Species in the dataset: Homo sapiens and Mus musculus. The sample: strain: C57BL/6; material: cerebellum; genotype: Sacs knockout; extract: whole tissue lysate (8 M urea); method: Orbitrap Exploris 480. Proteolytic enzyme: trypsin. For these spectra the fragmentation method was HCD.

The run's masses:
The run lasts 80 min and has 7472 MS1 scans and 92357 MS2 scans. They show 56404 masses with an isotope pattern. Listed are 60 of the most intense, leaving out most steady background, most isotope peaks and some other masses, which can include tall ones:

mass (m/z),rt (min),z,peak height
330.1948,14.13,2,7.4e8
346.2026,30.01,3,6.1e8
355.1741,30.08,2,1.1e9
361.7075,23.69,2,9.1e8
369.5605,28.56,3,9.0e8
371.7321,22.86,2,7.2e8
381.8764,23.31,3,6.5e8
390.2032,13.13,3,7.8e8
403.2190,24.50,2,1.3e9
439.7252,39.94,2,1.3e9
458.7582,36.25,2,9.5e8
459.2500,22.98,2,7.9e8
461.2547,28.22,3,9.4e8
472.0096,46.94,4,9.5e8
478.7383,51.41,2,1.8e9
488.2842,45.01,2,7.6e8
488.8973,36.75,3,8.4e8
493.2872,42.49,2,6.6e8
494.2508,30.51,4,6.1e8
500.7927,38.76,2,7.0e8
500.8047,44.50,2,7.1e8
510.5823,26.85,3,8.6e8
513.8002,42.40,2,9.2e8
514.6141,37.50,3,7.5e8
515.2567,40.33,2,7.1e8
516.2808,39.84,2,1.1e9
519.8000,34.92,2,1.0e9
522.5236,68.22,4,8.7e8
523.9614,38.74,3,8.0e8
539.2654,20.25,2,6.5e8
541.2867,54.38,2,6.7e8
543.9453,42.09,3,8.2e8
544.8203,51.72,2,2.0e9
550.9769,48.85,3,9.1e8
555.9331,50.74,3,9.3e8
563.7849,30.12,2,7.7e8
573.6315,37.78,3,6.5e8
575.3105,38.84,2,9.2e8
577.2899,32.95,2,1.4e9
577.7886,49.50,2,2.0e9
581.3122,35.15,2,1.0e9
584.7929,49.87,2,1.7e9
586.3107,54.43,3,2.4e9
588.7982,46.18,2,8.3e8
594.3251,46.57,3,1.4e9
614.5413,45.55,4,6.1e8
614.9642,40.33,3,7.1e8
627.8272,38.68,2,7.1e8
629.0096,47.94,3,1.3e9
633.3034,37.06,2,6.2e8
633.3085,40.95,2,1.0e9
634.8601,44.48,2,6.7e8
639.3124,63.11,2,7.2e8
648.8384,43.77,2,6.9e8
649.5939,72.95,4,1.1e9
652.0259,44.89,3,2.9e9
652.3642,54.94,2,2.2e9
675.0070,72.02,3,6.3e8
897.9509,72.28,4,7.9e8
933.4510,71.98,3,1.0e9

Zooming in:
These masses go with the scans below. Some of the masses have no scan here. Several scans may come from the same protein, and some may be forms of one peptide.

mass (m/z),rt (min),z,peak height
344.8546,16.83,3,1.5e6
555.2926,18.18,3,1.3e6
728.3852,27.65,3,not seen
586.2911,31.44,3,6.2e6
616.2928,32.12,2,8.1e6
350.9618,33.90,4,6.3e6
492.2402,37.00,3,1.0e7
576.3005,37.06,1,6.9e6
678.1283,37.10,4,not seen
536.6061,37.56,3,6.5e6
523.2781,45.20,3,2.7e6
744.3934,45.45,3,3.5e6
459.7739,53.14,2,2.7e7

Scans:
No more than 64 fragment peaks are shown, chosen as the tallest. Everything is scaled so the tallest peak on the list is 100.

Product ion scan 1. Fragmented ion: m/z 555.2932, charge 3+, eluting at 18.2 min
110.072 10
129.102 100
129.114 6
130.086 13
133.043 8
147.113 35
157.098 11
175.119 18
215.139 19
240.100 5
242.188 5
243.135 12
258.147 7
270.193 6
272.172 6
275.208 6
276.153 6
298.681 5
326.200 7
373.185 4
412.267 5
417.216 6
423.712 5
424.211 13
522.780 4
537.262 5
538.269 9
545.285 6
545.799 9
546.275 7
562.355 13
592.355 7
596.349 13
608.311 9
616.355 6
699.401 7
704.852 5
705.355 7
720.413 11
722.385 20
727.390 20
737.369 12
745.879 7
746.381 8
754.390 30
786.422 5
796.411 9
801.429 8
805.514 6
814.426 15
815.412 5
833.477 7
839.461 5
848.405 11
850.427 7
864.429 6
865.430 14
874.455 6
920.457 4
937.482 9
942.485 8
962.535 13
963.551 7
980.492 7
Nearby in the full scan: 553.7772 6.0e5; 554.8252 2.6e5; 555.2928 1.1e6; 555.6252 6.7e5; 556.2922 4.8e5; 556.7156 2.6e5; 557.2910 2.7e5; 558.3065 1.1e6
Proposed sequence: GVVRPSMSQC[Carbamidomethyl]SSLKK
Match confidence: 99%
From: IQ motif and SEC7 domain-containing protein 1 (Iqsec1, Q8R0S2)
What each peak is:
m/z 147.11: y(1)
m/z 275.21: y(2)
m/z 562.36: y(5)
m/z 722.39: y(6)
m/z 937.48: y(8)
m/z 704.85: y(12)²⁺
m/z 754.39: y(13)²⁺
m/z 157.10: b(2)
m/z 412.27: b(4)
m/z 596.35: b(6)
m/z 298.68: b(6)²⁺
m/z 727.39: b(7)
m/z 814.43: b(8)
m/z 942.49: b(9)
m/z 130.09: y(1)-NH3
m/z 705.36: y(6)-NH3
m/z 417.22: y(7)-NH3²⁺
m/z 920.46: y(8)-NH3
m/z 745.88: y(13)-NH3²⁺
m/z 796.41: b(8)-H2O
m/z 129.10: a(2)
m/z 699.40: a(7)
m/z 242.19: int(LK)
m/z 129.11: immonium R
m/z 133.04: immonium C(cam)
m/z 746.38: y(13)-NH3²⁺+i

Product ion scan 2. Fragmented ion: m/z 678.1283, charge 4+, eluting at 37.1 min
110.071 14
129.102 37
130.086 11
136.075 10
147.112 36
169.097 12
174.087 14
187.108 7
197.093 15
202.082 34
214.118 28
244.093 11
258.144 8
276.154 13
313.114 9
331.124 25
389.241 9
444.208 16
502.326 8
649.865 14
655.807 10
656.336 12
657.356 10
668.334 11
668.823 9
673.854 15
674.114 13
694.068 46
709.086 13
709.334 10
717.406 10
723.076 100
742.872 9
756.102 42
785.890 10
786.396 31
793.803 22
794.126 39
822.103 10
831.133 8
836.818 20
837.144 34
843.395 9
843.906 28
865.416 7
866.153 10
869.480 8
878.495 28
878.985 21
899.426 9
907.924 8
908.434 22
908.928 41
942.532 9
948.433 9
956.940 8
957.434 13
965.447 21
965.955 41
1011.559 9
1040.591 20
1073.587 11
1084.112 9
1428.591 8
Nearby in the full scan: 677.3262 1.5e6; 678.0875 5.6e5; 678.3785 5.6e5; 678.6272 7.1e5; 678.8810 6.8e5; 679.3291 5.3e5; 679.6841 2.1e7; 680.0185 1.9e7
Proposed sequence: NSELVSPVKPERLSSGQAERVSLVK
Match confidence: 90%
From: G protein-regulated inducer of neurite outgrowth 1 (Gprin1, Q3UNH4)
What each peak is:
m/z 147.11: y(1)
m/z 878.50: y(16)²⁺
m/z 942.53: y(17)²⁺
m/z 1040.59: y(19)²⁺
m/z 694.07: y(19)³⁺
m/z 1084.11: y(20)²⁺
m/z 723.08: y(20)³⁺
m/z 756.10: y(21)³⁺
m/z 793.80: y(22)³⁺
m/z 836.82: y(23)³⁺
m/z 202.08: b(2)
m/z 331.12: b(3)
m/z 444.21: b(4)
m/z 822.10: b(23)³⁺
m/z 129.10: y(1)-H2O
m/z 130.09: y(1)-NH3
m/z 869.48: y(16)-H2O²⁺
m/z 313.11: b(3)-H2O
m/z 174.09: a(2)

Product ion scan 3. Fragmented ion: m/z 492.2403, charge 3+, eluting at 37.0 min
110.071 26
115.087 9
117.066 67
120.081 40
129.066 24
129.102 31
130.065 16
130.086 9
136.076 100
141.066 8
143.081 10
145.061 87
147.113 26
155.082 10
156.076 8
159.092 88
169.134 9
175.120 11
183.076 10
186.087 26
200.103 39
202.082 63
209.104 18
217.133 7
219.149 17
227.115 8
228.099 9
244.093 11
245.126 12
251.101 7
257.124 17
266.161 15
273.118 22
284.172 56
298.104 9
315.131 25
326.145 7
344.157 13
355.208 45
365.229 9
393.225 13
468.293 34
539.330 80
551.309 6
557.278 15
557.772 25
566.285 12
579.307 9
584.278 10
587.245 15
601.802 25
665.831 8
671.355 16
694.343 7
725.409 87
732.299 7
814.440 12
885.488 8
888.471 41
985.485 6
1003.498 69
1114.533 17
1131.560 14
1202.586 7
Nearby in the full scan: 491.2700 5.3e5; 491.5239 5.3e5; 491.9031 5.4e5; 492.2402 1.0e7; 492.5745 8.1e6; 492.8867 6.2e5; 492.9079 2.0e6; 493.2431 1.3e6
Proposed sequence: SGGAAQDYWALAHK
Match confidence: 99%
From: IQ motif and SEC7 domain-containing protein 1 (Iqsec1, Q8R0S2)
What each peak is:
m/z 147.11: y(1)
m/z 284.17: y(2)
m/z 355.21: y(3)
m/z 468.29: y(4)
m/z 539.33: y(5)
m/z 725.41: y(6)
m/z 888.47: y(7)
m/z 1003.50: y(8)
m/z 1131.56: y(9)
m/z 566.29: y(9)²⁺
m/z 1202.59: y(10)
m/z 601.80: y(10)²⁺
m/z 665.83: y(12)²⁺
m/z 694.34: y(13)²⁺
m/z 145.06: b(2)
m/z 202.08: b(3)
m/z 273.12: b(4)
m/z 344.16: b(5)
m/z 587.25: b(7)
m/z 129.10: y(1)-H2O
m/z 130.09: y(1)-NH3
m/z 266.16: y(2)-H2O
m/z 985.49: y(8)-H2O
m/z 1114.53: y(9)-NH3
m/z 557.28: y(9)-H2O²⁺
m/z 557.77: y(9)-NH3²⁺
m/z 326.15: b(5)-H2O
m/z 732.30: b(8)-H2O
m/z 117.07: a(2)
m/z 245.13: a(4)
m/z 115.09: int(AA-CO)
m/z 129.07: int(GA)
m/z 143.08: int(AA)
m/z 186.09: int(GGA)
m/z 200.10: int(AQ)
m/z 209.10: int(AH)
m/z 244.09: int(QD)
m/z 257.12: int(GGAA)
m/z 315.13: int(AQD)
m/z 393.23: int(ALAH)
m/z 110.07: immonium H
m/z 136.08: immonium Y
m/z 159.09: immonium W

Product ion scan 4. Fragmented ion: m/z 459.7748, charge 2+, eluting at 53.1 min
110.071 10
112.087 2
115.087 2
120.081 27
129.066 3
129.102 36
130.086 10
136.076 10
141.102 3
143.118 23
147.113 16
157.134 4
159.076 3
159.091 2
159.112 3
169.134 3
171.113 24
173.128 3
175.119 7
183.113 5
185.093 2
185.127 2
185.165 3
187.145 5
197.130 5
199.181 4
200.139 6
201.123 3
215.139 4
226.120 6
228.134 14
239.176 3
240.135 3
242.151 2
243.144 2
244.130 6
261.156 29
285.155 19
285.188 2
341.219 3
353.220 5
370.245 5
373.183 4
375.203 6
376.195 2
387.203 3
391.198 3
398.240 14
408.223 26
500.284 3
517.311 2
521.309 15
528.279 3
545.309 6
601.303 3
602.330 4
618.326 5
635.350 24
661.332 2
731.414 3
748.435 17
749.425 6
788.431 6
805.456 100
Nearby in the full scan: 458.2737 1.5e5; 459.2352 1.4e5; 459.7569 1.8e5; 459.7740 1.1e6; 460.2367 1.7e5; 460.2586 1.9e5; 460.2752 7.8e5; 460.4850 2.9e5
Proposed sequence: IGLNLFNK
Match confidence: 99%
From: IQ motif and SEC7 domain-containing protein 1 (Iqsec1, Q8R0S2) (or a close relative)
What each peak is:
m/z 147.11: y(1)
m/z 261.16: y(2)
m/z 408.22: y(3)
m/z 521.31: y(4)
m/z 635.35: y(5)
m/z 748.44: y(6)
m/z 805.46: y(7)
m/z 171.11: b(2)
m/z 398.24: b(4)
m/z 129.10: y(1)-H2O
m/z 130.09: y(1)-NH3
m/z 243.14: y(2)-H2O
m/z 244.13: y(2)-NH3
m/z 391.20: y(3)-NH3
m/z 618.33: y(5)-NH3
m/z 731.41: y(6)-NH3
m/z 788.43: y(7)-NH3
m/z 143.12: a(2)
m/z 370.25: a(4)
m/z 200.14: int(LN-CO)
m/z 228.13: int(LN)
m/z 285.16: int(GLN)
m/z 341.22: int(LNL)
m/z 375.20: int(NLF)
m/z 120.08: immonium F

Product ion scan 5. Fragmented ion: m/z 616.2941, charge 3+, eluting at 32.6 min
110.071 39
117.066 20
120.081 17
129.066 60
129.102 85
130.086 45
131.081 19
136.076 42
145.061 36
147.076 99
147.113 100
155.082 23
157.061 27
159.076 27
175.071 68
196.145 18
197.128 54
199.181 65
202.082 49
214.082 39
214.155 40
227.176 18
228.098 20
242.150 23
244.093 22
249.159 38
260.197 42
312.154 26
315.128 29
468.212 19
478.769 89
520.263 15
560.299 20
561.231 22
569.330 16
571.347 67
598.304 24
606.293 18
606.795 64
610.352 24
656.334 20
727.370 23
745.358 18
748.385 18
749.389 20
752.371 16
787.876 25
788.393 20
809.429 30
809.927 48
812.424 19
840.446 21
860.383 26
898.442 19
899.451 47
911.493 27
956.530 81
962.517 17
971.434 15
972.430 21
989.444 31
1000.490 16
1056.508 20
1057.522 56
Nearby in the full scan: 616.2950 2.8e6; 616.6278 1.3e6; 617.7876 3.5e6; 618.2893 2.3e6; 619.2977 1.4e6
Against scan 3, this peptide measures about 372.16 Da heavier. The peaks in common include that scan's b(2), b(3) and y(1). Shifted by that mass, divided by the ion's charge: that scan's y(2) to 656.33 (y(5) here), y(3) to 727.37 (y(6) here), y(5) to 911.49 (y(8) here), y(9)²⁺ to 752.37 (y(12)²⁺ here), y(10)²⁺ to 787.88 (y(13)²⁺ here).
Proposed sequence: SGGAAQDYWALAHKEDK
Match confidence: 99%
From: IQ motif and SEC7 domain-containing protein 1 (Iqsec1, Q8R0S2)
What each peak is:
m/z 147.11: y(1)
m/z 656.33: y(5)
m/z 727.37: y(6)
m/z 911.49: y(8)
m/z 752.37: y(12)²⁺
m/z 787.88: y(13)²⁺
m/z 145.06: b(2)
m/z 202.08: b(3)
m/z 129.10: y(1)-H2O
m/z 130.09: y(1)-NH3
m/z 117.07: a(2)
m/z 315.13: int(AQD)
m/z 110.07: immonium H
m/z 136.08: immonium Y

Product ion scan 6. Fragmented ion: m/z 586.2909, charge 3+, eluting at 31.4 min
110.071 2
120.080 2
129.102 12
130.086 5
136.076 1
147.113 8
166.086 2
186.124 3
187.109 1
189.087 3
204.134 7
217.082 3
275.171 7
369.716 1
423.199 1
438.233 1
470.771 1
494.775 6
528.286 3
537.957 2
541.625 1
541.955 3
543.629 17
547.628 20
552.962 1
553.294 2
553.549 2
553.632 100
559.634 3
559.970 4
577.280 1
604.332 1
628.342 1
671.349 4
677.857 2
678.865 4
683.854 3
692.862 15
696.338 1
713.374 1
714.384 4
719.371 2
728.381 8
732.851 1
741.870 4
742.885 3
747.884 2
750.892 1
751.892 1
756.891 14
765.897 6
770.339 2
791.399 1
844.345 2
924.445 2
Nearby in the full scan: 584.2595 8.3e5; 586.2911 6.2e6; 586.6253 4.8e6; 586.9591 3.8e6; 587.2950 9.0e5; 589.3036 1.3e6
Proposed sequence: RSALSSS[Phospho]LRDLSEAGK
Match confidence: 30%
Competing matches: RSALS[Phospho]SSLRDLSEAGK (prob. 25%); RS[Phospho]ALSSSLRDLSEAGK (prob. 20%); RSALSS[Phospho]SLRDLSEAGK (prob. 15%)
Too few site-determining ions to place the modification firmly.
From: IQ motif and SEC7 domain-containing protein 1 (Iqsec1, Q8R0S2)
What each peak is (top candidate):
m/z 147.11: y(1)
m/z 204.13: y(2)
m/z 275.17: y(3)
m/z 604.33: y(6)
m/z 438.23: y(8)²⁺
m/z 494.78: y(9)²⁺
m/z 577.28: b(10)²⁺
m/z 129.10: y(1)-H2O
m/z 130.09: y(1)-NH3
m/z 186.12: y(2)-H2O
m/z 187.11: y(2)-NH3
m/z 751.89: y(15)-H3PO4²⁺
m/z 671.35: b(7)-H3PO4
m/z 470.77: b(9)-H3PO4²⁺
m/z 528.29: b(10)-H3PO4²⁺
m/z 628.34: b(12)-H3PO4²⁺
m/z 692.86: b(13)-H3PO4²⁺
m/z 732.85: b(13)-H2O²⁺
m/z 728.38: b(14)-H3PO4²⁺
m/z 756.89: b(15)-H3PO4²⁺
m/z 553.63: p-H3PO4³⁺
m/z 189.09: int(SE-CO)
m/z 217.08: int(SE)

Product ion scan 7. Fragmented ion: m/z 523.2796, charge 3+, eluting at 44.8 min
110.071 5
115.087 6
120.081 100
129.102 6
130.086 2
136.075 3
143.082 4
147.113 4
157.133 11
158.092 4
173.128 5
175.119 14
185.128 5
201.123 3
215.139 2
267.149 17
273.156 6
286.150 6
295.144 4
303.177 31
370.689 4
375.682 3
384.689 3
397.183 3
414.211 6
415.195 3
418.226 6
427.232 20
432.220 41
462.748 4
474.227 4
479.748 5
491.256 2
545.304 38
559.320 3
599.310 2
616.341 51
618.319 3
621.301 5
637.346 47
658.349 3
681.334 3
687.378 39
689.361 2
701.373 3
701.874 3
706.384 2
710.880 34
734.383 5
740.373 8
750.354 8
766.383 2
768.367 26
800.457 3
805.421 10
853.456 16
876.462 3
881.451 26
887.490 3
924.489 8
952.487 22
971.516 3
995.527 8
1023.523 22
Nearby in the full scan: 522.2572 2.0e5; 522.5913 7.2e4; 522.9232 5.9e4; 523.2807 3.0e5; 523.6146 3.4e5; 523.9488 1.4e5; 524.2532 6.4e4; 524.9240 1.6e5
Proposed sequence: FFTRESLAAIEQR
Match confidence: 99%
From: Sodium channel protein type 2 subunit alpha (Scn2a, B1AWN6)
What each peak is:
m/z 175.12: y(1)
m/z 303.18: y(2)
m/z 432.22: y(3)
m/z 545.30: y(4)
m/z 273.16: y(4)²⁺
m/z 616.34: y(5)
m/z 687.38: y(6)
m/z 800.46: y(7)
m/z 887.49: y(8)
m/z 637.35: y(11)²⁺
m/z 710.88: y(12)²⁺
m/z 295.14: b(2)
m/z 681.33: b(5)
m/z 768.37: b(6)
m/z 384.69: b(6)²⁺
m/z 881.45: b(7)
m/z 952.49: b(8)
m/z 1023.52: b(9)
m/z 158.09: y(1)-NH3
m/z 286.15: y(2)-NH3
m/z 414.21: y(3)-H2O
m/z 415.20: y(3)-NH3
m/z 599.31: y(5)-NH3
m/z 701.87: y(12)-H2O²⁺
m/z 750.35: b(6)-H2O
m/z 375.68: b(6)-H2O²⁺
m/z 267.15: a(2)
m/z 740.37: a(6)
m/z 853.46: a(7)
m/z 924.49: a(8)
m/z 995.53: a(9)
m/z 115.09: int(AA-CO)
m/z 143.08: int(AA)
m/z 157.13: int(LA-CO)
m/z 173.13: int(SL-CO)
m/z 185.13: int(LA)
m/z 201.12: int(SL)
m/z 474.23: int(TRES)
m/z 120.08: immonium F

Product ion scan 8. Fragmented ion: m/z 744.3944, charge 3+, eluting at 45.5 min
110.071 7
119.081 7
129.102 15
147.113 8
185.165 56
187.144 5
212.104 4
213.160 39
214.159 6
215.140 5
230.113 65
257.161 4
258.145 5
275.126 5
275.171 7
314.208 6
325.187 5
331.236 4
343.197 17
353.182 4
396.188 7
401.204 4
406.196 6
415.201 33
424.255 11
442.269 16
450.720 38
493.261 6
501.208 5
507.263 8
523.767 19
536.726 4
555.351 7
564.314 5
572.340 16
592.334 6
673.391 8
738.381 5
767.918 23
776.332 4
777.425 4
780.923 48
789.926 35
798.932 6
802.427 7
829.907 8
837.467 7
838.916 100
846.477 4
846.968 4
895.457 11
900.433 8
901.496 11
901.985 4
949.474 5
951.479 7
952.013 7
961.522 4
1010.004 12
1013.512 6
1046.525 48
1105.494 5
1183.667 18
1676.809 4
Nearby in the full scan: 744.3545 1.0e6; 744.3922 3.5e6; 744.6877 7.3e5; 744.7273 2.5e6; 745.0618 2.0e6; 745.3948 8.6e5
Proposed sequence: VITQIPGATS[Phospho]PGKVETPSLQK
Match confidence: 85%
Competing matches: VITQIPGAT[Phospho]SPGKVETPSLQK (prob. 10%)
Too few site-determining ions to place the modification firmly.
From: G protein-regulated inducer of neurite outgrowth 1 (Gprin1, Q3UNH4)
What each peak is (top candidate):
m/z 147.11: y(1)
m/z 275.17: y(2)
m/z 572.34: y(5)
m/z 673.39: y(6)
m/z 802.43: y(7)
m/z 901.50: y(8)
m/z 1183.67: y(11)
m/z 592.33: y(11)²⁺
m/z 1676.81: y(16)
m/z 838.92: y(16)²⁺
m/z 895.46: y(17)²⁺
m/z 1010.00: y(19)²⁺
m/z 213.16: b(2)
m/z 314.21: b(3)
m/z 442.27: b(4)
m/z 555.35: b(5)
m/z 129.10: y(1)-H2O
m/z 257.16: y(2)-H2O
m/z 258.15: y(2)-NH3
m/z 789.93: y(16)-H3PO4²⁺
m/z 829.91: y(16)-H2O²⁺
m/z 846.48: y(17)-H3PO4²⁺
m/z 424.26: b(4)-H2O
m/z 185.17: a(2)
m/z 738.38: p-H2O³⁺
m/z 187.14: int(IT-CO)
m/z 212.10: int(TQ-H2O)
m/z 215.14: int(IT)
m/z 230.11: int(TQ)
m/z 325.19: int(ITQ-H2O)
m/z 343.20: int(ITQ)

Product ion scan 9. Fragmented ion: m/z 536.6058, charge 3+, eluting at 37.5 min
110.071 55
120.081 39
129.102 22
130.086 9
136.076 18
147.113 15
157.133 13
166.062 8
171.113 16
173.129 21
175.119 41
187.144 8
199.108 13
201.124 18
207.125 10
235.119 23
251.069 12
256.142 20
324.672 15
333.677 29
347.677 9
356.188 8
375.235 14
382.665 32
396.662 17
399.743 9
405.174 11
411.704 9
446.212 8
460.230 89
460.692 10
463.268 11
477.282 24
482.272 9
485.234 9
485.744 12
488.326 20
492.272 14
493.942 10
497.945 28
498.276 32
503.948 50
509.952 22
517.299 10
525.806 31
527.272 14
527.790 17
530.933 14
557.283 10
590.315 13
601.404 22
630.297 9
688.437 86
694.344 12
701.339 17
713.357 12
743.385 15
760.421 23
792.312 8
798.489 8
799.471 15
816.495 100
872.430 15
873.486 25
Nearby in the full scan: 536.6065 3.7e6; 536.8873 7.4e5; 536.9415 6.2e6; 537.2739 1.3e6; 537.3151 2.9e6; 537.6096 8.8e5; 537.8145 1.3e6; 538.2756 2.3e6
Proposed sequence: RFSS[Phospho]PHQSLLSIR
Match confidence: 70%
Competing matches: RFS[Phospho]SPHQSLLSIR (prob. 25%)
Too few site-determining ions to place the modification firmly.
From: Sodium channel protein type 2 subunit alpha (Scn2a, B1AWN6)
What each peak is (top candidate):
m/z 175.12: y(1)
m/z 375.24: y(3)
m/z 601.40: y(5)
m/z 688.44: y(6)
m/z 816.50: y(7)
m/z 477.28: y(8)²⁺
m/z 525.81: y(9)²⁺
m/z 792.31: b(6)
m/z 396.66: b(6)²⁺
m/z 460.69: b(7)²⁺
m/z 798.49: y(7)-H2O
m/z 799.47: y(7)-NH3
m/z 399.74: y(7)-H2O²⁺
m/z 517.30: y(9)-NH3²⁺
m/z 460.23: b(4)-H3PO4
m/z 557.28: b(5)-H3PO4
m/z 694.34: b(6)-H3PO4
m/z 347.68: b(6)-H3PO4²⁺
m/z 411.70: b(7)-H3PO4²⁺
m/z 503.95: p-H3PO4³⁺
m/z 530.93: p-NH3³⁺
m/z 173.13: int(SL-CO)
m/z 201.12: int(SL)
m/z 207.13: int(PH-CO)
m/z 235.12: int(PH)
m/z 110.07: immonium H
m/z 120.08: immonium F

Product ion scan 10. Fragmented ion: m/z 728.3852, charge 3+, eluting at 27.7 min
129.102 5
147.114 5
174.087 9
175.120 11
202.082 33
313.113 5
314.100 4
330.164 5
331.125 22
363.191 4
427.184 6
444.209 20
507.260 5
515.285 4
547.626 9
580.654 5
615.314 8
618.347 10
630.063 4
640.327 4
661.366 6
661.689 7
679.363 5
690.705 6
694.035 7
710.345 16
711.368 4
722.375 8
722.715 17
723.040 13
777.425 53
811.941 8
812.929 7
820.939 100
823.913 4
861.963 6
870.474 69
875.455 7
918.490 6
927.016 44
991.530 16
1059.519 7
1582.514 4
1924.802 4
Relative to scan 2, this peptide measures about 526.35 Da lighter. Shared peaks include scan 2's b(2), b(3) and b(4). Shifted by that mass, divided by the ion's charge: that scan's y(16)²⁺ to 615.31 (y(11)²⁺ here), y(17)²⁺ to 679.36 (y(12)²⁺ here), y(19)²⁺ to 777.43 (y(14)²⁺ here), y(20)²⁺ to 820.94 (y(15)²⁺ here), y(22)³⁺ to 618.35 (y(17)³⁺ here).
Proposed sequence: NSELVSPVKPERLSSGQAER
Match confidence: 90%
From: G protein-regulated inducer of neurite outgrowth 1 (Gprin1, Q3UNH4)
What each peak is:
m/z 175.12: y(1)
m/z 615.31: y(11)²⁺
m/z 679.36: y(12)²⁺
m/z 777.43: y(14)²⁺
m/z 820.94: y(15)²⁺
m/z 870.47: y(16)²⁺
m/z 927.02: y(17)²⁺
m/z 618.35: y(17)³⁺
m/z 991.53: y(18)²⁺
m/z 202.08: b(2)
m/z 331.13: b(3)
m/z 444.21: b(4)
m/z 811.94: y(15)-H2O²⁺
m/z 861.96: y(16)-NH3²⁺
m/z 313.11: b(3)-H2O
m/z 314.10: b(3)-NH3
m/z 427.18: b(4)-NH3
m/z 174.09: a(2)
m/z 722.38: p-H2O³⁺
m/z 722.72: p-NH3³⁺
m/z 330.16: int(SEL)

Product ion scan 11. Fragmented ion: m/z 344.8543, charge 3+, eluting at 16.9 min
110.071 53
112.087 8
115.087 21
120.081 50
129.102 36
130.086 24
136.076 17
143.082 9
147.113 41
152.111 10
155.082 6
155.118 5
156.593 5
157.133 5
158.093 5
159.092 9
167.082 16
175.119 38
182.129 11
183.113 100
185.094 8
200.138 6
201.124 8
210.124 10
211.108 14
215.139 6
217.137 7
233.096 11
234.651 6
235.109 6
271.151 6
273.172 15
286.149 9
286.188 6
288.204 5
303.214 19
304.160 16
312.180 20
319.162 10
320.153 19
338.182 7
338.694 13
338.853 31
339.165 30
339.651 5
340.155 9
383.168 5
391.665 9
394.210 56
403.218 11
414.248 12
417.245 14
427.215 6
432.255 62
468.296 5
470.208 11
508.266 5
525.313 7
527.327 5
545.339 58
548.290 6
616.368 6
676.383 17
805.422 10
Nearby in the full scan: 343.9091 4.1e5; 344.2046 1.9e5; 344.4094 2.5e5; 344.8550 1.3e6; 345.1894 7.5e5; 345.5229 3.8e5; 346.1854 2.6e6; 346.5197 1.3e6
Proposed sequence: QVEMLERK
Match confidence: 99%
From: IQ motif and SEC7 domain-containing protein 1 (Iqsec1, Q8R0S2)
What each peak is:
m/z 147.11: y(1)
m/z 303.21: y(2)
m/z 152.11: y(2)²⁺
m/z 432.26: y(3)
m/z 545.34: y(4)
m/z 273.17: y(4)²⁺
m/z 676.38: y(5)
m/z 338.69: y(5)²⁺
m/z 805.42: y(6)
m/z 403.22: y(6)²⁺
m/z 129.10: y(1)-H2O
m/z 130.09: y(1)-NH3
m/z 286.19: y(2)-NH3
m/z 414.25: y(3)-H2O
m/z 527.33: y(4)-H2O
m/z 394.21: y(6)-H2O²⁺
m/z 210.12: b(2)-H2O
m/z 211.11: b(2)-NH3
m/z 339.17: b(3)-H2O
m/z 340.16: b(3)-NH3
m/z 470.21: b(4)-H2O
m/z 200.14: a(2)
m/z 338.85: p-H2O³⁺
m/z 286.15: int(ER)
m/z 112.09: immonium R-NH3

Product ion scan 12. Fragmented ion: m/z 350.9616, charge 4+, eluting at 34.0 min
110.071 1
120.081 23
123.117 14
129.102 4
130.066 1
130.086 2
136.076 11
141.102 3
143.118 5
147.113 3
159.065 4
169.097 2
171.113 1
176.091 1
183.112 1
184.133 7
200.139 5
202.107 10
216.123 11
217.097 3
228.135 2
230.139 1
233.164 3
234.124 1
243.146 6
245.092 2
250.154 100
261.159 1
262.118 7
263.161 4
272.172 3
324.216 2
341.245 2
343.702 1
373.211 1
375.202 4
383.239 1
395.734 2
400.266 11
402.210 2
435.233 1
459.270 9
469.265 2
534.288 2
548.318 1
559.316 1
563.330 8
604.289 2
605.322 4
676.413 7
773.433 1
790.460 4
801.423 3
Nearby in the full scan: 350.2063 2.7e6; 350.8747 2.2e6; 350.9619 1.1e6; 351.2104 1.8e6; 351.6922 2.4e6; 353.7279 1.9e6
Proposed sequence: IGLNLFNKKPEK
Match confidence: 90%
From: IQ motif and SEC7 domain-containing protein 1 (Iqsec1, Q8R0S2) (or a close relative)
What each peak is:
m/z 147.11: y(1)
m/z 373.21: y(3)
m/z 559.32: y(9)²⁺
m/z 171.11: b(2)
m/z 129.10: y(1)-H2O
m/z 130.09: y(1)-NH3
m/z 130.07: y(2)-NH3²⁺
m/z 143.12: a(2)
m/z 120.08: immonium F
Further peaks fit a co-eluting peptide: IFNLYPRK (3+), giving b(2) 261.16, b(3) 375.20, y(3) 400.27, y(4) 563.33, y(5) 676.41, y(6) 790.46

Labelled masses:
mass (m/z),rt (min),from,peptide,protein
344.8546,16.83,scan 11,QVEMLERK,Iqsec1
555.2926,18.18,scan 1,GVVRPSMSQC[Carbamidomethyl]SSLKK,Iqsec1
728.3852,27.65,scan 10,NSELVSPVKPERLSSGQAER,Gprin1
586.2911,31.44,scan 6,RSALSSS[Phospho]LRDLSEAGK (site uncertain),Iqsec1
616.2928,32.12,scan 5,SGGAAQDYWALAHKEDK,Iqsec1
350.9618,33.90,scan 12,IGLNLFNKKPEK,Iqsec1 (or a close relative)
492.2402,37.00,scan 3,SGGAAQDYWALAHK,Iqsec1
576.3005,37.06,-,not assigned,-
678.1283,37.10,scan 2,NSELVSPVKPERLSSGQAERVSLVK,Gprin1
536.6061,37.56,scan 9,RFSS[Phospho]PHQSLLSIR (site uncertain),Scn2a
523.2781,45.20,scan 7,FFTRESLAAIEQR,Scn2a
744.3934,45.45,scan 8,VITQIPGATS[Phospho]PGKVETPSLQK (site uncertain),Gprin1
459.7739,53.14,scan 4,IGLNLFNK,Iqsec1 (or a close relative)

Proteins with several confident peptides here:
- Scans 1, 3, 4, 5, 6, 11 and 12: 7 peptides of IQ motif and SEC7 domain-containing protein 1 (Iqsec1, Q8R0S2). These scans cover residues 119-126, 334-350, 528-539, 879-893 and 917-932 of its 961 residues. 2 of the peptides could also come from a close relative.
- Scans 2, 8 and 10: 3 peptides of G protein-regulated inducer of neurite outgrowth 1 (Gprin1, Q3UNH4). These scans cover residues 364-388 and 567-587 of its 932 residues.
- Scans 7 and 9: 2 peptides of Sodium channel protein type 2 subunit alpha (Scn2a, B1AWN6). These scans cover residues 16-28 and 551-563 of its 2006 residues.